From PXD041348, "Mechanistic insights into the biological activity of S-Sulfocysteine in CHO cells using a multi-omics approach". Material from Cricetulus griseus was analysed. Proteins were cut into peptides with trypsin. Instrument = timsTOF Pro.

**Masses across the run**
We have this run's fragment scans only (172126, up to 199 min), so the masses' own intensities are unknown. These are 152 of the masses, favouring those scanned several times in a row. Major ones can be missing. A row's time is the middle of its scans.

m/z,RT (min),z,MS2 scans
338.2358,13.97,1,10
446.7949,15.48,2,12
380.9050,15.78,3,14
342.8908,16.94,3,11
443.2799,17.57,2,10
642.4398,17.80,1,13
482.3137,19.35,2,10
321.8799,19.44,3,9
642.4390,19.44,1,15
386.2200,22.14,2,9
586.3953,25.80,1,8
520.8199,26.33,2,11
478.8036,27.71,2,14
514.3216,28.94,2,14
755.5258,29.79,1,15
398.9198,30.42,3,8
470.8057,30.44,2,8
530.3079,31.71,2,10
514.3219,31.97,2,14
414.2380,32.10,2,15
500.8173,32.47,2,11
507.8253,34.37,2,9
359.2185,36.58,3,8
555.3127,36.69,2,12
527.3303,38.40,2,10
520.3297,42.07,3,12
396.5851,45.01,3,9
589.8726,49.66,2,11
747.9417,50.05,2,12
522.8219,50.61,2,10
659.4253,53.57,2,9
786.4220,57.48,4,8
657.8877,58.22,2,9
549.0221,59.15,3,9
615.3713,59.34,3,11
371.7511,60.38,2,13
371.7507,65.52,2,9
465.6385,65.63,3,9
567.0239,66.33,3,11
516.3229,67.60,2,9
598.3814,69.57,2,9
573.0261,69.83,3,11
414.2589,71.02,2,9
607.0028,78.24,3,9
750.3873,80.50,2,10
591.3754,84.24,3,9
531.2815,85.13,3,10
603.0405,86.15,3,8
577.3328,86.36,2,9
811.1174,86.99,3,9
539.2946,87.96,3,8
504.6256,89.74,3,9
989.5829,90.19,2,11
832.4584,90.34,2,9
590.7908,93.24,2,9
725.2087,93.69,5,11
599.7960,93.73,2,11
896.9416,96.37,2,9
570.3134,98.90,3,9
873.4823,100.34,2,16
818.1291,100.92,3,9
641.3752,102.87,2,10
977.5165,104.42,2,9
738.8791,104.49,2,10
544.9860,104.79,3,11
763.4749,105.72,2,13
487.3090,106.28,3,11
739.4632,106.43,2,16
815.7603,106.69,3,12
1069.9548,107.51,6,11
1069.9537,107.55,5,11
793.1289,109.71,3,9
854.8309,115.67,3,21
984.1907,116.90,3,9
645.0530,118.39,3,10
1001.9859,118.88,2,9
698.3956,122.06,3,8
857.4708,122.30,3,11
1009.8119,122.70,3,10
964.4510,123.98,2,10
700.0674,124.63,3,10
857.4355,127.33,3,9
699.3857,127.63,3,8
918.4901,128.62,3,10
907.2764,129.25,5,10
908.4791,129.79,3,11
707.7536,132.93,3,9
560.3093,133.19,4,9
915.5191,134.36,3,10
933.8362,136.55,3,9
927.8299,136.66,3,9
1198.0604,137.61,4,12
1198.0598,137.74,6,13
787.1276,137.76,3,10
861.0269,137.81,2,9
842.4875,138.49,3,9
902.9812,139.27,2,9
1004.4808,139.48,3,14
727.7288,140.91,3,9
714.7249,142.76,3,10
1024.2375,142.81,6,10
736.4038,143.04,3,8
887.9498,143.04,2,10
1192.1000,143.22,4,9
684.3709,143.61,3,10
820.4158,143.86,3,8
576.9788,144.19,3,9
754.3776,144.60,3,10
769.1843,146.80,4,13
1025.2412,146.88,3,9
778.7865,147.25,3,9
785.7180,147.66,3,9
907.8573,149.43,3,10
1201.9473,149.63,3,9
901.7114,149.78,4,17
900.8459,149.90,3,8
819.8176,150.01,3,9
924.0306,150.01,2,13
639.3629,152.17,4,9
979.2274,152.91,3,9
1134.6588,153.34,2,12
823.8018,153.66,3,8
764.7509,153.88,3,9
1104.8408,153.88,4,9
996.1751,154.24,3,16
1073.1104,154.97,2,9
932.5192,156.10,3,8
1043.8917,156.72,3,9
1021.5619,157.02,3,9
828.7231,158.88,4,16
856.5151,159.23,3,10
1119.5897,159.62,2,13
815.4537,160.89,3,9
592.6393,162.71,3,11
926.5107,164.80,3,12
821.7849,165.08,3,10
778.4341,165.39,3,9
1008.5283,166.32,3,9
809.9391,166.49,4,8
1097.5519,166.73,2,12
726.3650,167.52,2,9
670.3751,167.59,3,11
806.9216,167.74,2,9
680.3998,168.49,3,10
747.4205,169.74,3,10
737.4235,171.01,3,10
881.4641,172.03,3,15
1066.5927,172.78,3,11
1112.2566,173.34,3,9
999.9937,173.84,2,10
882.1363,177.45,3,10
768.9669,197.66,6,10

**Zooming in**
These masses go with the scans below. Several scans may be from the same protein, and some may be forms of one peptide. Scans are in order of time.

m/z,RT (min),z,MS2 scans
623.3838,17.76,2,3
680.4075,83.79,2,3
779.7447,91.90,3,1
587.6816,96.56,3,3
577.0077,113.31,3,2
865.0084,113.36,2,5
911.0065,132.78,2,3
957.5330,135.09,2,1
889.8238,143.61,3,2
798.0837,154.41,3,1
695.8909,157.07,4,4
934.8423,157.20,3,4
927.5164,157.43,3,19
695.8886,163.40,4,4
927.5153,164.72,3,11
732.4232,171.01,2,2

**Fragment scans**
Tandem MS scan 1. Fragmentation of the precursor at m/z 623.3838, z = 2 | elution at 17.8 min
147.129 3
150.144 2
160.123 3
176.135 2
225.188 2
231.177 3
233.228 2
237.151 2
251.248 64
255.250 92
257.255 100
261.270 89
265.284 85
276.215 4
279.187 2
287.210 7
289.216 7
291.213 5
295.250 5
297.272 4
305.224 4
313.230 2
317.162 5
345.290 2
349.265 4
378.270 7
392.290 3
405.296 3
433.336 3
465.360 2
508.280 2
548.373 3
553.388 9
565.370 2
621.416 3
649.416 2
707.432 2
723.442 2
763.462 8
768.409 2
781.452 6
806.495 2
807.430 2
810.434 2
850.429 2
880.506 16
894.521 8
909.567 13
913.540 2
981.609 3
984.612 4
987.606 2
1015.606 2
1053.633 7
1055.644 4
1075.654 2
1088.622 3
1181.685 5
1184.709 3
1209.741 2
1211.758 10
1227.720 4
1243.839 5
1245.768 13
Best match: unknown

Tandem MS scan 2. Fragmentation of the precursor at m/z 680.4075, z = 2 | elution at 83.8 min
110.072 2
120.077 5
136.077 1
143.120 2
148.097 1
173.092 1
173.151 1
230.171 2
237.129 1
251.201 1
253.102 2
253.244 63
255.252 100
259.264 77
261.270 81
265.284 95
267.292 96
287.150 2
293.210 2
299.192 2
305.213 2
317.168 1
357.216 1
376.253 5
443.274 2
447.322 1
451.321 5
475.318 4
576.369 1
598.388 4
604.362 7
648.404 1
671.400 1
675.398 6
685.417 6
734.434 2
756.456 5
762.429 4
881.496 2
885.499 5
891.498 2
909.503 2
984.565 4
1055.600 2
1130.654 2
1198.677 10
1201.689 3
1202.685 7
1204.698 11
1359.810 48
Best match: [TMTpro]-AVEASFK[TMTpro], probability 0.90
Protein: Pyruvate kinase (H671_4g13041, A0A098KXC0)
Assigned peaks:
110.072 2 unknown
120.077 5 unknown
136.077 1 unknown
143.120 2 unknown
148.097 1 unknown
173.092 1 unknown
173.151 1 unknown
230.171 2 unknown
237.129 1 unknown
251.201 1 unknown
253.102 2 unknown
253.244 63 unknown
255.252 100 unknown
259.264 77 unknown
261.270 81 unknown
265.284 95 unknown
267.292 96 unknown
287.150 2 unknown
293.210 2 unknown
299.192 2 unknown
305.213 2 cleaved tag
317.168 1 unknown
357.216 1 unknown
376.253 5 b1
443.274 2 unknown
447.322 1 a2
451.321 5 y1
475.318 4 b2
576.369 1 a3
598.388 4 y2
604.362 7 b3
648.404 1 unknown
671.400 1 precursor-18^2+
675.398 6 b4
685.417 6 y3
734.434 2 a5
756.456 5 y4
762.429 4 b5
881.496 2 unknown
885.499 5 y5
891.498 2 b6-18
909.503 2 b6
984.565 4 y6
1055.600 2 unknown
1130.654 2 unknown
1198.677 10 unknown
1201.689 3 unknown
1202.685 7 unknown
1204.698 11 unknown
1359.810 48 precursor

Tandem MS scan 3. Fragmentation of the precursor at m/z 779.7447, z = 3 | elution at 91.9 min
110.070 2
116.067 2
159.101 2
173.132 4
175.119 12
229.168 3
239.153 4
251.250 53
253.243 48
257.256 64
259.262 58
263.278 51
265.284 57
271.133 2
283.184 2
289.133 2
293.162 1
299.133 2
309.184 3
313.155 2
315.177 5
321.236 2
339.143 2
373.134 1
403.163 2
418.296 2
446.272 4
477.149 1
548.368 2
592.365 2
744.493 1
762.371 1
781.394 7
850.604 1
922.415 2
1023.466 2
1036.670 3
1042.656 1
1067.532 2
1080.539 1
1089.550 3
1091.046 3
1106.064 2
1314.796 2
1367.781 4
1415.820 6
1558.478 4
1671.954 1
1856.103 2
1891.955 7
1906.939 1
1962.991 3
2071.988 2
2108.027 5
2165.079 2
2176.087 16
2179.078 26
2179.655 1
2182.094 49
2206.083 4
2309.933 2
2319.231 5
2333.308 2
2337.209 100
Best match: [TMTpro]-IK[TMTpro]GEFMTC[Carbamidomethyl]SNDATVR, probability 0.90
Protein: WD repeat-containing protein 70 (Wdr70, G3HJV7)
Assigned peaks:
110.070 2 unknown
116.067 2 unknown
159.101 2 unknown
173.132 4 unknown
175.119 12 y1
229.168 3 unknown
239.153 4 unknown
251.250 53 unknown
253.243 48 unknown
257.256 64 unknown
259.262 58 unknown
263.278 51 unknown
265.284 57 unknown
271.133 2 unknown
283.184 2 unknown
289.133 2 unknown
293.162 1 unknown
299.133 2 unknown
309.184 3 unknown
313.155 2 unknown
315.177 5 unknown
321.236 2 unknown
339.143 2 unknown
373.134 1 unknown
403.163 2 unknown
418.296 2 b1
446.272 4 y4
477.149 1 unknown
548.368 2 unknown
592.365 2 b5^2+
744.493 1 unknown
762.371 1 y7
781.394 7 unknown
850.604 1 b2
922.415 2 y8
1023.466 2 y9
1036.670 3 b4
1042.656 1 unknown
1067.532 2 unknown
1080.539 1 unknown
1089.550 3 unknown
1091.046 3 unknown
1106.064 2 unknown
1314.796 2 b6
1367.781 4 unknown
1415.820 6 b7
1558.478 4 unknown
1671.954 1 unknown
1856.103 2 unknown
1891.955 7 b11
1906.939 1 unknown
1962.991 3 b12
2071.988 2 unknown
2108.027 5 unknown
2165.079 2 unknown
2176.087 16 unknown
2179.078 26 unknown
2179.655 1 unknown
2182.094 49 unknown
2206.083 4 unknown
2309.933 2 unknown
2319.231 5 unknown
2333.308 2 unknown
2337.209 100 precursor

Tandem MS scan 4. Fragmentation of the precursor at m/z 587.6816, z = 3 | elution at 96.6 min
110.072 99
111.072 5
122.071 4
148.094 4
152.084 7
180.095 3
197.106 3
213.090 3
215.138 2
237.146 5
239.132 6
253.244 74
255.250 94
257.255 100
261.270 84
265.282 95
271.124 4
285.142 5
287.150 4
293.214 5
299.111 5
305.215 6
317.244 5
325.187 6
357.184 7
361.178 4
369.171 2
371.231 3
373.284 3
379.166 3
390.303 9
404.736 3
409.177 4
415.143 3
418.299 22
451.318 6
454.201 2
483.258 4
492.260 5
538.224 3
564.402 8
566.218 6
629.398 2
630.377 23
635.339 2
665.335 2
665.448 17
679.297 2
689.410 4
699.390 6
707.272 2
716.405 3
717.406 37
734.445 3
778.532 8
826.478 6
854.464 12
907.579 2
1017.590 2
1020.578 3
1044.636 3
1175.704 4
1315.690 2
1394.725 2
Best match: [TMTpro]-IPDSHEITLK[TMTpro], probability 0.99
Protein: WD repeat-containing protein 70 (Wdr70, G3HJV7)
Assigned peaks:
110.072 99 Imm-H
111.072 5 unknown
122.071 4 unknown
148.094 4 unknown
152.084 7 unknown
180.095 3 unknown
197.106 3 unknown
213.090 3 unknown
215.138 2 unknown
237.146 5 unknown
239.132 6 unknown
253.244 74 unknown
255.250 94 unknown
257.255 100 unknown
261.270 84 unknown
265.282 95 unknown
271.124 4 unknown
285.142 5 unknown
287.150 4 unknown
293.214 5 unknown
299.111 5 unknown
305.215 6 cleaved tag
317.244 5 unknown
325.187 6 unknown
357.184 7 unknown
361.178 4 unknown
369.171 2 unknown
371.231 3 unknown
373.284 3 unknown
379.166 3 unknown
390.303 9 a1
404.736 3 unknown
409.177 4 unknown
415.143 3 unknown
418.299 22 b1
451.318 6 y1
454.201 2 unknown
483.258 4 b6-18^2+
492.260 5 b6^2+
538.224 3 unknown
564.402 8 y2
566.218 6 internal PDSHE
629.398 2 unknown
630.377 23 b3
635.339 2 unknown
665.335 2 unknown
665.448 17 y3
679.297 2 unknown
689.410 4 a4
699.390 6 b4-18
707.272 2 unknown
716.405 3 unknown
717.406 37 b4
734.445 3 unknown
778.532 8 y4
826.478 6 unknown
854.464 12 b5
907.579 2 y5
1017.590 2 unknown
1020.578 3 unknown
1044.636 3 y6
1175.704 4 unknown
1315.690 2 unknown
1394.725 2 unknown

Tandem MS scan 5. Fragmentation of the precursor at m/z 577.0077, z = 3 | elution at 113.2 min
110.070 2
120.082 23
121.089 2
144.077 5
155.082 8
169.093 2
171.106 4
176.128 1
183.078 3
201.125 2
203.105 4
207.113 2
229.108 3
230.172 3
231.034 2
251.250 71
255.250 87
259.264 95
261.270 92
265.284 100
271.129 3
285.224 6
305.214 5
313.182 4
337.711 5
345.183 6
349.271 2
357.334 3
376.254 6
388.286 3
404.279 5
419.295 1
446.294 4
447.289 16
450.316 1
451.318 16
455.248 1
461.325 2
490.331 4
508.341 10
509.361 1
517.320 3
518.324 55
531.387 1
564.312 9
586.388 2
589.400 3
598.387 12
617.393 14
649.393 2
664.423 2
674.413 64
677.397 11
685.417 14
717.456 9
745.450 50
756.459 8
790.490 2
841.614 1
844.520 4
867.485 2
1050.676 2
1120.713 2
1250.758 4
Compared with scan 2, the neutral mass is about 369.20 Da heavier. The peaks in common include that scan's b1, y1, y2, y3 and y4. Moved by the same mass: scan 2's b2 to 844.520 (b7 here).
Best match: [TMTpro]-AAAVGAVEASFK[TMTpro], probability 0.99
Protein: Pyruvate kinase (H671_4g13041, A0A098KXC0)
Assigned peaks:
110.070 2 unknown
120.082 23 Imm-F
121.089 2 unknown
144.077 5 unknown
155.082 8 unknown
169.093 2 unknown
171.106 4 unknown
176.128 1 unknown
183.078 3 unknown
201.125 2 unknown
203.105 4 unknown
207.113 2 unknown
229.108 3 unknown
230.172 3 unknown
231.034 2 unknown
251.250 71 unknown
255.250 87 unknown
259.264 95 unknown
261.270 92 unknown
265.284 100 unknown
271.129 3 unknown
285.224 6 unknown
305.214 5 cleaved tag
313.182 4 unknown
337.711 5 unknown
345.183 6 unknown
349.271 2 unknown
357.334 3 unknown
376.254 6 b1
388.286 3 unknown
404.279 5 unknown
419.295 1 a2
446.294 4 unknown
447.289 16 b2
450.316 1 unknown
451.318 16 y1
455.248 1 unknown
461.325 2 unknown
490.331 4 a3
508.341 10 unknown
509.361 1 unknown
517.320 3 unknown
518.324 55 b3
531.387 1 unknown
564.312 9 unknown
586.388 2 unknown
589.400 3 a4
598.387 12 y2
617.393 14 b4
649.393 2 unknown
664.423 2 unknown
674.413 64 b5
677.397 11 unknown
685.417 14 y3
717.456 9 a6
745.450 50 b6
756.459 8 y4
790.490 2 unknown
841.614 1 unknown
844.520 4 b7
867.485 2 y5-18
1050.676 2 unknown
1120.713 2 unknown
1250.758 4 unknown

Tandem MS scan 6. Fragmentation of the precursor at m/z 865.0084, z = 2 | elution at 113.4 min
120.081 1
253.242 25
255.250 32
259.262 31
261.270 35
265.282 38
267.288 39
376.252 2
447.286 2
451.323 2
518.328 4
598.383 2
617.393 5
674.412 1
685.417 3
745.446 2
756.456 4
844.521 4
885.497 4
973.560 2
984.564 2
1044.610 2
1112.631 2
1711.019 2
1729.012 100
Same neutral mass as scan 5, at another charge and at about the same time. Recurring here: that scan's b4, b5, b6, b7, y1, y2, y3 and y4.
Best match: [TMTpro]-AAAVGAVEASFK[TMTpro], probability 0.90
Protein: Pyruvate kinase (H671_4g13041, A0A098KXC0)
Assigned peaks:
120.081 1 Imm-F
253.242 25 unknown
255.250 32 unknown
259.262 31 unknown
261.270 35 unknown
265.282 38 unknown
267.288 39 unknown
376.252 2 b1
447.286 2 b2
451.323 2 y1
518.328 4 b3
598.383 2 y2
617.393 5 b4
674.412 1 b5
685.417 3 y3
745.446 2 b6
756.456 4 y4
844.521 4 b7
885.497 4 y5
973.560 2 b8
984.564 2 y6
1044.610 2 b9
1112.631 2 y8
1711.019 2 unknown
1729.012 100 precursor

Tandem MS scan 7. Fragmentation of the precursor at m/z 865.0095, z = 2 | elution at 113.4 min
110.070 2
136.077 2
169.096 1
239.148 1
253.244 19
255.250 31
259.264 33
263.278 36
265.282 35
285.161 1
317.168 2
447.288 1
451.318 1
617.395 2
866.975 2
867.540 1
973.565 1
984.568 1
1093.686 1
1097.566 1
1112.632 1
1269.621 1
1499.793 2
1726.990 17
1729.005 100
Same precursor as scan 6 and at about the same time. Recurring here: scan 6's b2, b4, b8, y1, y6 and y8.
Best match: [TMTpro]-AAAVGAVEASFK[TMTpro], probability 0.85
Protein: Pyruvate kinase (H671_4g13041, A0A098KXC0)
Assigned peaks:
110.070 2 unknown
136.077 2 unknown
169.096 1 unknown
239.148 1 unknown
253.244 19 unknown
255.250 31 unknown
259.264 33 unknown
263.278 36 unknown
265.282 35 unknown
285.161 1 unknown
317.168 2 unknown
447.288 1 b2
451.318 1 y1
617.395 2 b4
866.975 2 unknown
867.540 1 unknown
973.565 1 b8
984.568 1 y6
1093.686 1 unknown
1097.566 1 unknown
1112.632 1 y8
1269.621 1 unknown
1499.793 2 unknown
1726.990 17 unknown
1729.005 100 precursor

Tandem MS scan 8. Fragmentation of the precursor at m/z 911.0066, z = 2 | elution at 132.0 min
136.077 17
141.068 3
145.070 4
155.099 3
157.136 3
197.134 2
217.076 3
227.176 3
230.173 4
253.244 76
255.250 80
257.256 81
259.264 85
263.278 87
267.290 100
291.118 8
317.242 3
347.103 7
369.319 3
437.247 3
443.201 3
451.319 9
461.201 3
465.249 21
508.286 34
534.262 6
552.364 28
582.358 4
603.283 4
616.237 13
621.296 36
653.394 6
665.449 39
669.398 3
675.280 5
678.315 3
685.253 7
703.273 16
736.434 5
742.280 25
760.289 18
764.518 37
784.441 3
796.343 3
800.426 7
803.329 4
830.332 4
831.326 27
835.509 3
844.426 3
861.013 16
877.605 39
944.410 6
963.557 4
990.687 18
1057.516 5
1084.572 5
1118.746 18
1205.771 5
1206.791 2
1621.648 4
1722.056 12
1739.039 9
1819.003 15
Best match: [TMTpro]-C[Carbamidomethyl]C[Trioxidation]SGAIIVLTK[TMTpro], probability 0.90
Protein: Pyruvate kinase (H671_4g13041, A0A098KXC0)
Assigned peaks:
136.077 17 unknown
141.068 3 unknown
145.070 4 unknown
155.099 3 unknown
157.136 3 unknown
197.134 2 unknown
217.076 3 unknown
227.176 3 unknown
230.173 4 unknown
253.244 76 unknown
255.250 80 unknown
257.256 81 unknown
259.264 85 unknown
263.278 87 unknown
267.290 100 unknown
291.118 8 unknown
317.242 3 unknown
347.103 7 unknown
369.319 3 unknown
437.247 3 a1
443.201 3 unknown
451.319 9 y1
461.201 3 unknown
465.249 21 b1
508.286 34 unknown
534.262 6 unknown
552.364 28 y2
582.358 4 unknown
603.283 4 unknown
616.237 13 b2
621.296 36 unknown
653.394 6 unknown
665.449 39 y3
669.398 3 unknown
675.280 5 a3
678.315 3 unknown
685.253 7 b3-18
703.273 16 b3
736.434 5 unknown
742.280 25 b4-18
760.289 18 b4
764.518 37 y4
784.441 3 unknown
796.343 3 unknown
800.426 7 unknown
803.329 4 a5
830.332 4 unknown
831.326 27 b5
835.509 3 unknown
844.426 3 unknown
861.013 16 unknown
877.605 39 y5
944.410 6 b6
963.557 4 unknown
990.687 18 y6
1057.516 5 unknown
1084.572 5 unknown
1118.746 18 y8
1205.771 5 y9
1206.791 2 unknown
1621.648 4 unknown
1722.056 12 unknown
1739.039 9 unknown
1819.003 15 unknown

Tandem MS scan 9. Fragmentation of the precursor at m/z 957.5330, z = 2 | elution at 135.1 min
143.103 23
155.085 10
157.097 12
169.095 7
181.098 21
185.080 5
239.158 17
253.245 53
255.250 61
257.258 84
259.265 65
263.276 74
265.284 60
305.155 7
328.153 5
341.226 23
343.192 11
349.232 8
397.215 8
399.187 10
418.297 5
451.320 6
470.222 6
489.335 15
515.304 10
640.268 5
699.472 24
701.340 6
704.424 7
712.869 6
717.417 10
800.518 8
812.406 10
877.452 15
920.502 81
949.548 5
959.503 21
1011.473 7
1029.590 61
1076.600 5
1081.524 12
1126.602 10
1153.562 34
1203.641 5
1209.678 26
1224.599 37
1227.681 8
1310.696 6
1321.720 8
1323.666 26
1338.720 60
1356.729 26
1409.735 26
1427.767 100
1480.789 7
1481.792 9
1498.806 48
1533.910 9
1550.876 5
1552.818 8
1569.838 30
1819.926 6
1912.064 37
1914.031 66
Best match: [TMTpro]-LAPITNDPTEAAAVGAV, probability 0.99
Protein: Pyruvate kinase (H671_4g13041, A0A098KXC0)
Assigned peaks:
143.103 23 unknown
155.085 10 unknown
157.097 12 unknown
169.095 7 unknown
181.098 21 unknown
185.080 5 unknown
239.158 17 unknown
253.245 53 unknown
255.250 61 unknown
257.258 84 unknown
259.265 65 unknown
263.276 74 unknown
265.284 60 unknown
305.155 7 unknown
328.153 5 unknown
341.226 23 unknown
343.192 11 unknown
349.232 8 unknown
397.215 8 unknown
399.187 10 internal PTEA
418.297 5 b1
451.320 6 unknown
470.222 6 internal PTEAA
489.335 15 b2
515.304 10 unknown
640.268 5 unknown
699.472 24 b4
701.340 6 unknown
704.424 7 unknown
712.869 6 unknown
717.417 10 unknown
800.518 8 b5
812.406 10 unknown
877.452 15 unknown
920.502 81 unknown
949.548 5 unknown
959.503 21 unknown
1011.473 7 unknown
1029.590 61 b7
1076.600 5 unknown
1081.524 12 unknown
1126.602 10 unknown
1153.562 34 unknown
1203.641 5 unknown
1209.678 26 b9-18
1224.599 37 unknown
1227.681 8 b9
1310.696 6 unknown
1321.720 8 unknown
1323.666 26 unknown
1338.720 60 b10-18
1356.729 26 b10
1409.735 26 unknown
1427.767 100 b11
1480.789 7 b12-18
1481.792 9 b12-18 13C
1498.806 48 b12
1533.910 9 unknown
1550.876 5 unknown
1552.818 8 b13-17
1569.838 30 b13
1819.926 6 unknown
1912.064 37 unknown
1914.031 66 unknown

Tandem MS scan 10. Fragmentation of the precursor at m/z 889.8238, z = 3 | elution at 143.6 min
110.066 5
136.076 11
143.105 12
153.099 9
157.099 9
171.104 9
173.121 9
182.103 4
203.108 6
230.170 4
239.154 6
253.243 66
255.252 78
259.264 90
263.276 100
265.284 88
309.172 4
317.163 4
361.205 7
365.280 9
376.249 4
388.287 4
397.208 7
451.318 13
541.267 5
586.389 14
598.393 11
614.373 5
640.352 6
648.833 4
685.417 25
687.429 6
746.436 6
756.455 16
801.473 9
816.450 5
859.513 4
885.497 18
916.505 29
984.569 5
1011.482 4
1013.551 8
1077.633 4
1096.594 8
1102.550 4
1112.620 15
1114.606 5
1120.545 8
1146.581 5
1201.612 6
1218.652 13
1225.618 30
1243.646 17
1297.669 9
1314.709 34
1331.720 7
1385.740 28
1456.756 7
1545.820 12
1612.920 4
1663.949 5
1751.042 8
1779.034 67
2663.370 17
Compared with scan 7, the neutral mass is about 938.45 Da heavier. Recurring here: that scan's y1, y6 and y8. Shifted by that mass: scan 7's b2 to 1385.740 (b11 here).
Best match: [TMTpro]-APITNDPTEAAAVGAVEASFK[TMTpro], probability 0.99
Protein: Pyruvate kinase (H671_4g13041, A0A098KXC0)
Assigned peaks:
110.066 5 unknown
136.076 11 unknown
143.105 12 unknown
153.099 9 unknown
157.099 9 unknown
171.104 9 unknown
173.121 9 unknown
182.103 4 unknown
203.108 6 unknown
230.170 4 unknown
239.154 6 unknown
253.243 66 unknown
255.252 78 unknown
259.264 90 unknown
263.276 100 unknown
265.284 88 unknown
309.172 4 unknown
317.163 4 unknown
361.205 7 unknown
365.280 9 unknown
376.249 4 b1
388.287 4 unknown
397.208 7 unknown
451.318 13 y1
541.267 5 unknown
586.389 14 b3
598.393 11 y2
614.373 5 unknown
640.352 6 unknown
648.833 4 unknown
685.417 25 y3
687.429 6 b4
746.436 6 unknown
756.455 16 y4
801.473 9 b5
816.450 5 unknown
859.513 4 unknown
885.497 18 y5
916.505 29 b6
984.569 5 y6
1011.482 4 unknown
1013.551 8 b7
1077.633 4 unknown
1096.594 8 b8-18
1102.550 4 unknown
1112.620 15 y8
1114.606 5 b8
1120.545 8 unknown
1146.581 5 unknown
1201.612 6 unknown
1218.652 13 unknown
1225.618 30 b9-18
1243.646 17 b9
1297.669 9 b10-17
1314.709 34 b10
1331.720 7 unknown
1385.740 28 b11
1456.756 7 b12
1545.820 12 unknown
1612.920 4 unknown
1663.949 5 unknown
1751.042 8 unknown
1779.034 67 unknown
2663.370 17 unknown

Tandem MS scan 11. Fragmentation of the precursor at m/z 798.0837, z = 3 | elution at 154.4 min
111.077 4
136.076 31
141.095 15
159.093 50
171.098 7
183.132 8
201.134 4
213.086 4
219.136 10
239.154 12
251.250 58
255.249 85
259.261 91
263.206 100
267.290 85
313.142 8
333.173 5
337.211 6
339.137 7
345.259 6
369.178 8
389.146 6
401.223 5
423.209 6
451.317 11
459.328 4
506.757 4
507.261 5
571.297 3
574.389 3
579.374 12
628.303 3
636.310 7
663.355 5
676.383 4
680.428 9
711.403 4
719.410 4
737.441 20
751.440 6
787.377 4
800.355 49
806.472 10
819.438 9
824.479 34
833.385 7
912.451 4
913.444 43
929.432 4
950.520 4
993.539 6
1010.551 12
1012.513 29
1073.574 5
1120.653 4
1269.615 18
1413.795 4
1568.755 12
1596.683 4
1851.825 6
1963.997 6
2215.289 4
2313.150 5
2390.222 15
Best match: [TMTpro]-C[Carbamidomethyl]YGDLVQELWSGTQK[TMTpro], probability 0.99
Protein: Ubiquitin carboxyl-terminal hydrolase 32 (Usp32, A0A8C2QLU0)
Assigned peaks:
111.077 4 unknown
136.076 31 Imm-Y
141.095 15 unknown
159.093 50 Imm-W
171.098 7 unknown
183.132 8 unknown
201.134 4 unknown
213.086 4 unknown
219.136 10 unknown
239.154 12 unknown
251.250 58 unknown
255.249 85 unknown
259.261 91 unknown
263.206 100 unknown
267.290 85 unknown
313.142 8 unknown
333.173 5 unknown
337.211 6 unknown
339.137 7 unknown
345.259 6 unknown
369.178 8 unknown
389.146 6 unknown
401.223 5 unknown
423.209 6 unknown
451.317 11 y1
459.328 4 unknown
506.757 4 unknown
507.261 5 unknown
571.297 3 unknown
574.389 3 unknown
579.374 12 y2
628.303 3 b2
636.310 7 unknown
663.355 5 unknown
676.383 4 unknown
680.428 9 y3
711.403 4 unknown
719.410 4 unknown
737.441 20 y4
751.440 6 unknown
787.377 4 unknown
800.355 49 b4
806.472 10 y5-18
819.438 9 unknown
824.479 34 y5
833.385 7 unknown
912.451 4 unknown
913.444 43 b5
929.432 4 unknown
950.520 4 unknown
993.539 6 y6-17
1010.551 12 y6
1012.513 29 b6
1073.574 5 unknown
1120.653 4 unknown
1269.615 18 b8
1413.795 4 unknown
1568.755 12 b10
1596.683 4 unknown
1851.825 6 unknown
1963.997 6 unknown
2215.289 4 unknown
2313.150 5 unknown
2390.222 15 unknown

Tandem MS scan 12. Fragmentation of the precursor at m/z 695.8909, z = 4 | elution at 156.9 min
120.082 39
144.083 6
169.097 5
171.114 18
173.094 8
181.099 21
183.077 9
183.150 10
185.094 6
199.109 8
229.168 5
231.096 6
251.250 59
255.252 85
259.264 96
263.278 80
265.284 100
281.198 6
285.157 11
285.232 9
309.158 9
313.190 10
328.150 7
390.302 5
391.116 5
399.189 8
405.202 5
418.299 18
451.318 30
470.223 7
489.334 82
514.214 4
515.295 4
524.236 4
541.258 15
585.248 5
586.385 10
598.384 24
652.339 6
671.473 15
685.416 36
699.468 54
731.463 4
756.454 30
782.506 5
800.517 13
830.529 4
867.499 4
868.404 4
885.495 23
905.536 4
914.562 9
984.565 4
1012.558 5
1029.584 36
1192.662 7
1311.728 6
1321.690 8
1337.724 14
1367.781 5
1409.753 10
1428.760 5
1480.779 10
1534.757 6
Against scan 10, this peptide measures about 113.08 Da heavier. The peaks in common include scan 10's y1, y2, y3, y4, y5 and y6. Moved by the same mass: scan 10's b1 to 489.334 (b2 here), b3 to 699.468 (b4 here), b4 to 800.517 (b5 here), b5 to 914.562 (b6 here), b6 to 1029.584 (b7 here).
Best match: [TMTpro]-LAPITNDPTEAAAVGAVEASFK[TMTpro], probability 0.99
Protein: Pyruvate kinase (H671_4g13041, A0A098KXC0)
Assigned peaks:
120.082 39 Imm-F
144.083 6 unknown
169.097 5 unknown
171.114 18 unknown
173.094 8 unknown
181.099 21 unknown
183.077 9 unknown
183.150 10 unknown
185.094 6 unknown
199.109 8 unknown
229.168 5 unknown
231.096 6 unknown
251.250 59 unknown
255.252 85 unknown
259.264 96 unknown
263.278 80 unknown
265.284 100 unknown
281.198 6 unknown
285.157 11 unknown
285.232 9 unknown
309.158 9 unknown
313.190 10 unknown
328.150 7 internal PTE
390.302 5 a1
391.116 5 unknown
399.189 8 unknown
405.202 5 unknown
418.299 18 b1
451.318 30 y1
470.223 7 internal PTEAA
489.334 82 b2
514.214 4 unknown
515.295 4 unknown
524.236 4 unknown
541.258 15 internal PITND
585.248 5 unknown
586.385 10 b3
598.384 24 y2
652.339 6 unknown
671.473 15 a4
685.416 36 y3
699.468 54 b4
731.463 4 unknown
756.454 30 y4
782.506 5 b5-18
800.517 13 b5
830.529 4 unknown
867.499 4 unknown
868.404 4 unknown
885.495 23 y5
905.536 4 unknown
914.562 9 b6
984.565 4 y6
1012.558 5 b7-17
1029.584 36 b7
1192.662 7 unknown
1311.728 6 unknown
1321.690 8 unknown
1337.724 14 unknown
1367.781 5 unknown
1409.753 10 b11-18
1428.760 5 unknown
1480.779 10 b12-18
1534.757 6 unknown

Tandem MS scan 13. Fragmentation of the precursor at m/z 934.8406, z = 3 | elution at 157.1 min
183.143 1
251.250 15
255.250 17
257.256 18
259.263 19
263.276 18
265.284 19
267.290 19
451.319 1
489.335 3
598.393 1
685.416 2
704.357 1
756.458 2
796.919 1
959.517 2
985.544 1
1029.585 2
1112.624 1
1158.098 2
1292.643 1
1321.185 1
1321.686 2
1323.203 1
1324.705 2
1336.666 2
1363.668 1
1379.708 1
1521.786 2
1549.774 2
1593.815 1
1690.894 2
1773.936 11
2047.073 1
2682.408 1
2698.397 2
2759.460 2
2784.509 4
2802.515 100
Best match: [TMTpro]-LAPITNDPTEAAAVGAVEASFK[TMTpro], carrying a sodium ion in place of a proton (+21.982 Da) at an undetermined site, probability 0.40
Protein: Pyruvate kinase (H671_4g13041, A0A098KXC0), if the peptide is right
Assigned peaks:
183.143 1 unknown
251.250 15 unknown
255.250 17 unknown
257.256 18 unknown
259.263 19 unknown
263.276 18 unknown
265.284 19 unknown
267.290 19 unknown
451.319 1 y1
489.335 3 b2
598.393 1 y2
685.416 2 y3
704.357 1 unknown
756.458 2 y4
796.919 1 unknown
959.517 2 unknown
985.544 1 unknown
1029.585 2 b7
1112.624 1 y8
1158.098 2 unknown
1292.643 1 unknown
1321.185 1 unknown
1321.686 2 unknown
1323.203 1 unknown
1324.705 2 unknown
1336.666 2 unknown
1363.668 1 unknown
1379.708 1 unknown
1521.786 2 unknown
1549.774 2 unknown
1593.815 1 unknown
1690.894 2 b14
1773.936 11 y15
2047.073 1 b18
2682.408 1 unknown
2698.397 2 unknown
2759.460 2 unknown
2784.509 4 unknown
2802.515 100 precursor

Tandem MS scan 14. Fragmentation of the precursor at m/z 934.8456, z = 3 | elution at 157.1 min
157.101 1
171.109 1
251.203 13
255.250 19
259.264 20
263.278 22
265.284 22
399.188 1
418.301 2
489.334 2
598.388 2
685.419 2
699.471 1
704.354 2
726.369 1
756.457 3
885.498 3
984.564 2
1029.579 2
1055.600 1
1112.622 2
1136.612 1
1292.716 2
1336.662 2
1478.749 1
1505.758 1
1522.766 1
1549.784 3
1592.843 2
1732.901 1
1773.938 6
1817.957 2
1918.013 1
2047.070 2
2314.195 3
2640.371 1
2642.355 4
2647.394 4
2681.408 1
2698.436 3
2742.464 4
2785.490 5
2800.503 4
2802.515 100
Best match: [TMTpro]-LAPITNDPTEAAAVGAVEASFK[TMTpro] with a sodium ion in place of a proton (+21.982 Da) (unlocalised), probability 0.40
Protein: Pyruvate kinase (H671_4g13041, A0A098KXC0), if the peptide is right
Assigned peaks:
157.101 1 unknown
171.109 1 unknown
251.203 13 unknown
255.250 19 unknown
259.264 20 unknown
263.278 22 unknown
265.284 22 unknown
399.188 1 unknown
418.301 2 b1
489.334 2 b2
598.388 2 y2
685.419 2 y3
699.471 1 b4
704.354 2 unknown
726.369 1 unknown
756.457 3 y4
885.498 3 y5
984.564 2 y6
1029.579 2 b7
1055.600 1 y7
1112.622 2 y8
1136.612 1 unknown
1292.716 2 unknown
1336.662 2 unknown
1478.749 1 unknown
1505.758 1 unknown
1522.766 1 unknown
1549.784 3 unknown
1592.843 2 unknown
1732.901 1 unknown
1773.938 6 y15
1817.957 2 unknown
1918.013 1 b17
2047.070 2 b18
2314.195 3 y20
2640.371 1 unknown
2642.355 4 unknown
2647.394 4 unknown
2681.408 1 unknown
2698.436 3 unknown
2742.464 4 unknown
2785.490 5 unknown
2800.503 4 unknown
2802.515 100 precursor

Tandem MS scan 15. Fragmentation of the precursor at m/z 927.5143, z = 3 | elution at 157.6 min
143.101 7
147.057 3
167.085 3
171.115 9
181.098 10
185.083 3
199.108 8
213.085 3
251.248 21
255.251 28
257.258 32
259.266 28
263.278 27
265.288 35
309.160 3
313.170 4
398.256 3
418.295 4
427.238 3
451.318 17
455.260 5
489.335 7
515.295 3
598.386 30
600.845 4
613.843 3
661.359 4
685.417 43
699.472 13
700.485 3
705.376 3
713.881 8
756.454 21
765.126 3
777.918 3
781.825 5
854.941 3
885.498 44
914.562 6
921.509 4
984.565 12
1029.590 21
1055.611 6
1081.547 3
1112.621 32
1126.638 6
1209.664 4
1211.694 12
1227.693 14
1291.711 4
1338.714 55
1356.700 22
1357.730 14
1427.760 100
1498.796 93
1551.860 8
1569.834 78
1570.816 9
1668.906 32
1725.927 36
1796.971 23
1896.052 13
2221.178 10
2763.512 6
The same neutral mass as scan 12, in a different charge state. Recurring here: that scan's b6, b7, y1, y2, y3, y4, y5 and y6.
Best match: [TMTpro]-LAPITNDPTEAAAVGAVEASFK[TMTpro], probability 0.99
Protein: Pyruvate kinase (H671_4g13041, A0A098KXC0)
Assigned peaks:
143.101 7 unknown
147.057 3 unknown
167.085 3 unknown
171.115 9 unknown
181.098 10 internal PT-18
185.083 3 unknown
199.108 8 internal PT
213.085 3 internal DP
251.248 21 unknown
255.251 28 unknown
257.258 32 unknown
259.266 28 unknown
263.278 27 unknown
265.288 35 unknown
309.160 3 unknown
313.170 4 unknown
398.256 3 unknown
418.295 4 b1
427.238 3 unknown
451.318 17 y1
455.260 5 unknown
489.335 7 b2
515.295 3 unknown
598.386 30 y2
600.845 4 unknown
613.843 3 unknown
661.359 4 unknown
685.417 43 y3
699.472 13 b4
700.485 3 unknown
705.376 3 unknown
713.881 8 unknown
756.454 21 y4
765.126 3 unknown
777.918 3 unknown
781.825 5 unknown
854.941 3 unknown
885.498 44 y5
914.562 6 b6
921.509 4 precursor-18^3+
984.565 12 y6
1029.590 21 b7
1055.611 6 y7
1081.547 3 unknown
1112.621 32 y8
1126.638 6 b8
1209.664 4 b9-18
1211.694 12 y9
1227.693 14 b9
1291.711 4 unknown
1338.714 55 b10-18
1356.700 22 unknown
1357.730 14 unknown
1427.760 100 b11
1498.796 93 b12
1551.860 8 unknown
1569.834 78 b13
1570.816 9 unknown
1668.906 32 b14
1725.927 36 b15
1796.971 23 b16
1896.052 13 b17
2221.178 10 unknown
2763.512 6 unknown

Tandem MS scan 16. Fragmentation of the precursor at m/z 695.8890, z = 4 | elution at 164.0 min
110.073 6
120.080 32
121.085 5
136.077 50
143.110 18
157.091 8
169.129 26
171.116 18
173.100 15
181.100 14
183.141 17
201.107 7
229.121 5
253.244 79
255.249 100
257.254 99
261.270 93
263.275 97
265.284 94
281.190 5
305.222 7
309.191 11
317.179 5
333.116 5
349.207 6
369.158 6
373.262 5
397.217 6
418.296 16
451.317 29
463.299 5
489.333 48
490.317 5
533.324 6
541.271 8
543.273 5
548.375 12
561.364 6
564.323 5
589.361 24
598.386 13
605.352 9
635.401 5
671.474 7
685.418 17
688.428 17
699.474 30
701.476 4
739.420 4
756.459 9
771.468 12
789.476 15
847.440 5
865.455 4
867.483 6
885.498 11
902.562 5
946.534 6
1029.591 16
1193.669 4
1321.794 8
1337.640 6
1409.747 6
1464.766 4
Same neutral mass as scan 15, in a different charge state, but 6 min later. The peaks in common include scan 15's b2, b4, b7, y1, y2, y3, y4 and y5.
Best match: [TMTpro]-LAPITNDPTEAAAVGAVEASFK[TMTpro], probability 0.90
Protein: Pyruvate kinase (H671_4g13041, A0A098KXC0)
Assigned peaks:
110.073 6 unknown
120.080 32 Imm-F
121.085 5 Imm-F 13C
136.077 50 unknown
143.110 18 unknown
157.091 8 unknown
169.129 26 unknown
171.116 18 unknown
173.100 15 unknown
181.100 14 unknown
183.141 17 unknown
201.107 7 unknown
229.121 5 unknown
253.244 79 unknown
255.249 100 unknown
257.254 99 unknown
261.270 93 unknown
263.275 97 unknown
265.284 94 unknown
281.190 5 unknown
305.222 7 unknown
309.191 11 unknown
317.179 5 unknown
333.116 5 unknown
349.207 6 unknown
369.158 6 unknown
373.262 5 unknown
397.217 6 unknown
418.296 16 b1
451.317 29 y1
463.299 5 unknown
489.333 48 b2
490.317 5 unknown
533.324 6 unknown
541.271 8 unknown
543.273 5 unknown
548.375 12 unknown
561.364 6 unknown
564.323 5 unknown
589.361 24 unknown
598.386 13 y2
605.352 9 unknown
635.401 5 unknown
671.474 7 a4
685.418 17 y3
688.428 17 unknown
699.474 30 b4
701.476 4 unknown
739.420 4 y4-17
756.459 9 y4
771.468 12 unknown
789.476 15 unknown
847.440 5 unknown
865.455 4 unknown
867.483 6 y5-18
885.498 11 y5
902.562 5 unknown
946.534 6 unknown
1029.591 16 b7
1193.669 4 y9-18
1321.794 8 unknown
1337.640 6 unknown
1409.747 6 b11-18
1464.766 4 unknown

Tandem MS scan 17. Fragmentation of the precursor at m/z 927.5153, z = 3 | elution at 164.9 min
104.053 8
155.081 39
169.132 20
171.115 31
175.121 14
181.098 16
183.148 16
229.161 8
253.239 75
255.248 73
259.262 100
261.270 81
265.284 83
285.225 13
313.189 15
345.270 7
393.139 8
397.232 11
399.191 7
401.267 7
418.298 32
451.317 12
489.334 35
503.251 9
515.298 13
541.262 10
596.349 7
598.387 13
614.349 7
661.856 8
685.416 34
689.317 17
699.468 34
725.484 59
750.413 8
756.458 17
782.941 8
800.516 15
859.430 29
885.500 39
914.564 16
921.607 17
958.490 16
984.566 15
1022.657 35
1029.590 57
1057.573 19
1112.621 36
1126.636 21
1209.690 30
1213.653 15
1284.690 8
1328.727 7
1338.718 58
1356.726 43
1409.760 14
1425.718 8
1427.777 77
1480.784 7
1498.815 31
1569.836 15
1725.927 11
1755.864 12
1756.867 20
The same neutral mass as scan 16, in a different charge state. Recurring here: scan 16's b2, b4, b7, y1, y2, y3, y4 and y5.
Best match: [TMTpro]-LAPITNDPTEAAAVGAVEASFK[TMTpro], probability 0.99
Protein: Pyruvate kinase (H671_4g13041, A0A098KXC0)
Assigned peaks:
104.053 8 unknown
155.081 39 unknown
169.132 20 unknown
171.115 31 unknown
175.121 14 unknown
181.098 16 unknown
183.148 16 unknown
229.161 8 unknown
253.239 75 unknown
255.248 73 unknown
259.262 100 unknown
261.270 81 unknown
265.284 83 unknown
285.225 13 unknown
313.189 15 unknown
345.270 7 unknown
393.139 8 unknown
397.232 11 unknown
399.191 7 unknown
401.267 7 unknown
418.298 32 b1
451.317 12 y1
489.334 35 b2
503.251 9 unknown
515.298 13 unknown
541.262 10 internal PITND
596.349 7 unknown
598.387 13 y2
614.349 7 unknown
661.856 8 unknown
685.416 34 y3
689.317 17 unknown
699.468 34 b4
725.484 59 unknown
750.413 8 unknown
756.458 17 y4
782.941 8 unknown
800.516 15 b5
859.430 29 unknown
885.500 39 y5
914.564 16 b6
921.607 17 unknown
958.490 16 unknown
984.566 15 y6
1022.657 35 unknown
1029.590 57 b7
1057.573 19 unknown
1112.621 36 y8
1126.636 21 b8
1209.690 30 b9-18
1213.653 15 unknown
1284.690 8 unknown
1328.727 7 a10
1338.718 58 b10-18
1356.726 43 b10
1409.760 14 b11-18
1425.718 8 unknown
1427.777 77 b11
1480.784 7 b12-18
1498.815 31 b12
1569.836 15 b13
1725.927 11 b15
1755.864 12 unknown
1756.867 20 unknown
Another precursor seems to contribute: [TMTpro]-LPPLPVTPGMEGAGVVVAVGEGVGDR/3 at m/z 926.51, with y7 689.317, b4 725.484, y9 859.430, b6 921.607, y10 958.490, b7 1022.657, y13 1213.653, y14 1284.690, y19 1755.864

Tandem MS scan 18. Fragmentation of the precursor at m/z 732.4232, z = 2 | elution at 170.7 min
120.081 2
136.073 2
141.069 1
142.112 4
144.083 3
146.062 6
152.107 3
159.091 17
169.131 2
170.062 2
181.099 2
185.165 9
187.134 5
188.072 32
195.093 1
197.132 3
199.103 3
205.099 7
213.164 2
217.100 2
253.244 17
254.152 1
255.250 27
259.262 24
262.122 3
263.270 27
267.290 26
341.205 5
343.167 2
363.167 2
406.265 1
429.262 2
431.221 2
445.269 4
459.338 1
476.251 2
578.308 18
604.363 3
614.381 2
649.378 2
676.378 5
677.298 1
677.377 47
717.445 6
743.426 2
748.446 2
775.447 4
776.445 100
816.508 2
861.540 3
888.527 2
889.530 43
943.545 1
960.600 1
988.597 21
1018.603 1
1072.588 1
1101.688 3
Best match: [TMTpro]-TGDVVIVLTGW, probability 0.99
Protein: Pyruvate kinase (H671_4g13041, A0A098KXC0)
Assigned peaks:
120.081 2 unknown
136.073 2 unknown
141.069 1 unknown
142.112 4 unknown
144.083 3 unknown
146.062 6 unknown
152.107 3 unknown
159.091 17 Imm-W
169.131 2 unknown
170.062 2 unknown
181.099 2 unknown
185.165 9 unknown
187.134 5 unknown
188.072 32 unknown
195.093 1 unknown
197.132 3 unknown
199.103 3 unknown
205.099 7 y1
213.164 2 unknown
217.100 2 unknown
253.244 17 unknown
254.152 1 unknown
255.250 27 unknown
259.262 24 unknown
262.122 3 y2
263.270 27 unknown
267.290 26 unknown
341.205 5 unknown
343.167 2 unknown
363.167 2 y3
406.265 1 b1
429.262 2 unknown
431.221 2 unknown
445.269 4 b2-18
459.338 1 unknown
476.251 2 y4
578.308 18 b3
604.363 3 unknown
614.381 2 unknown
649.378 2 unknown
676.378 5 unknown
677.298 1 unknown
677.377 47 b4
717.445 6 unknown
743.426 2 unknown
748.446 2 unknown
775.447 4 unknown
776.445 100 b5
816.508 2 unknown
861.540 3 a6
888.527 2 unknown
889.530 43 b6
943.545 1 unknown
960.600 1 a7
988.597 21 b7
1018.603 1 unknown
1072.588 1 unknown
1101.688 3 b8

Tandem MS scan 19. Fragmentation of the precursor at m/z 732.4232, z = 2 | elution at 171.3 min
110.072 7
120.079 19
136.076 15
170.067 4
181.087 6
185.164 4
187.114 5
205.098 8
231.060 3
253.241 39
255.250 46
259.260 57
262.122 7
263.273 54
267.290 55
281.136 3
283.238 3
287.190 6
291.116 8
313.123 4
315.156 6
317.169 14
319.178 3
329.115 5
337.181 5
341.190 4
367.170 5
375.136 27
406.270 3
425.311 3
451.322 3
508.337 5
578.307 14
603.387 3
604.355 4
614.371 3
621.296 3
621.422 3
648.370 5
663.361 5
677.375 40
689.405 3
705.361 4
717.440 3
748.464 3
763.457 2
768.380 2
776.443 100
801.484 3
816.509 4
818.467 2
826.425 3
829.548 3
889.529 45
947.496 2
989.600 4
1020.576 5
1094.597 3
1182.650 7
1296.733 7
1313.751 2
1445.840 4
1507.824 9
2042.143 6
The same precursor as scan 18. Shared peaks include that scan's b1, b3, b4, b5, b6, y1 and y2.
Best match: [TMTpro]-TGDVVIVLTGW, probability 0.98
Protein: Pyruvate kinase (H671_4g13041, A0A098KXC0)
Assigned peaks:
110.072 7 unknown
120.079 19 unknown
136.076 15 unknown
170.067 4 unknown
181.087 6 unknown
185.164 4 unknown
187.114 5 unknown
205.098 8 y1
231.060 3 unknown
253.241 39 unknown
255.250 46 unknown
259.260 57 unknown
262.122 7 y2
263.273 54 unknown
267.290 55 unknown
281.136 3 unknown
283.238 3 unknown
287.190 6 unknown
291.116 8 unknown
313.123 4 unknown
315.156 6 unknown
317.169 14 unknown
319.178 3 unknown
329.115 5 unknown
337.181 5 unknown
341.190 4 unknown
367.170 5 unknown
375.136 27 unknown
406.270 3 b1
425.311 3 internal VIVL
451.322 3 unknown
508.337 5 unknown
578.307 14 b3
603.387 3 unknown
604.355 4 unknown
614.371 3 unknown
621.296 3 unknown
621.422 3 unknown
648.370 5 unknown
663.361 5 unknown
677.375 40 b4
689.405 3 unknown
705.361 4 unknown
717.440 3 unknown
748.464 3 unknown
763.457 2 unknown
768.380 2 unknown
776.443 100 b5
801.484 3 unknown
816.509 4 unknown
818.467 2 unknown
826.425 3 unknown
829.548 3 unknown
889.529 45 b6
947.496 2 unknown
989.600 4 unknown
1020.576 5 unknown
1094.597 3 unknown
1182.650 7 unknown
1296.733 7 unknown
1313.751 2 unknown
1445.840 4 unknown
1507.824 9 unknown
2042.143 6 unknown

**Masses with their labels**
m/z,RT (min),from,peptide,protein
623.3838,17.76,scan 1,no label,-
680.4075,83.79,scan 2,[TMTpro]-AVEASFK[TMTpro],Pyruvate kinase (A0A098KXC0)
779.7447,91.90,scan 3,[TMTpro]-IK[TMTpro]GEFMTC[Carbamidomethyl]SNDATVR,Wdr70
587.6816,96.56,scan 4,[TMTpro]-IPDSHEITLK[TMTpro],Wdr70
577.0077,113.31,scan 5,[TMTpro]-AAAVGAVEASFK[TMTpro],Pyruvate kinase (A0A098KXC0)
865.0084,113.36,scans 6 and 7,[TMTpro]-AAAVGAVEASFK[TMTpro],Pyruvate kinase (A0A098KXC0)
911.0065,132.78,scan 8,[TMTpro]-C[Carbamidomethyl]C[Trioxidation]SGAIIVLTK[TMTpro],Pyruvate kinase (A0A098KXC0)
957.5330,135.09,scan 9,[TMTpro]-LAPITNDPTEAAAVGAV,Pyruvate kinase (A0A098KXC0)
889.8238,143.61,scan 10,[TMTpro]-APITNDPTEAAAVGAVEASFK[TMTpro],Pyruvate kinase (A0A098KXC0)
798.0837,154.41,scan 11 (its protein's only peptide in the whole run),[TMTpro]-C[Carbamidomethyl]YGDLVQELWSGTQK[TMTpro],Usp32 (rests on one peptide)
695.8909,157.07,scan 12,[TMTpro]-LAPITNDPTEAAAVGAVEASFK[TMTpro],Pyruvate kinase (A0A098KXC0)
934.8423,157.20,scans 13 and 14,[TMTpro]-LAPITNDPTEAAAVGAVEASFK[TMTpro] with a sodium ion in place of a proton (+21.982 Da) (unlocalised) (only a guess),"Pyruvate kinase (A0A098KXC0), if the peptide is right"
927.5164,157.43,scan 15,[TMTpro]-LAPITNDPTEAAAVGAVEASFK[TMTpro],Pyruvate kinase (A0A098KXC0)
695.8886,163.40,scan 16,[TMTpro]-LAPITNDPTEAAAVGAVEASFK[TMTpro],Pyruvate kinase (A0A098KXC0)
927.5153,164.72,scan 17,[TMTpro]-LAPITNDPTEAAAVGAVEASFK[TMTpro],Pyruvate kinase (A0A098KXC0)
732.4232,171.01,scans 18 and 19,[TMTpro]-TGDVVIVLTGW,Pyruvate kinase (A0A098KXC0)

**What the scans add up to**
- Scans 2, 5, 6, 7, 8, 9, 10, 12, 15, 16, 17, 18 and 19: 7 peptides of Pyruvate kinase (H671_4g13041, A0A098KXC0). These scans cover residues 615-647 and 719-729 of its 745 residues. Scans 13 and 14 may belong here too.
- Scans 3 and 4: 2 peptides of WD repeat-containing protein 70 (Wdr70, G3HJV7). These scans cover residues 170-179 and 295-309 of its 654 residues.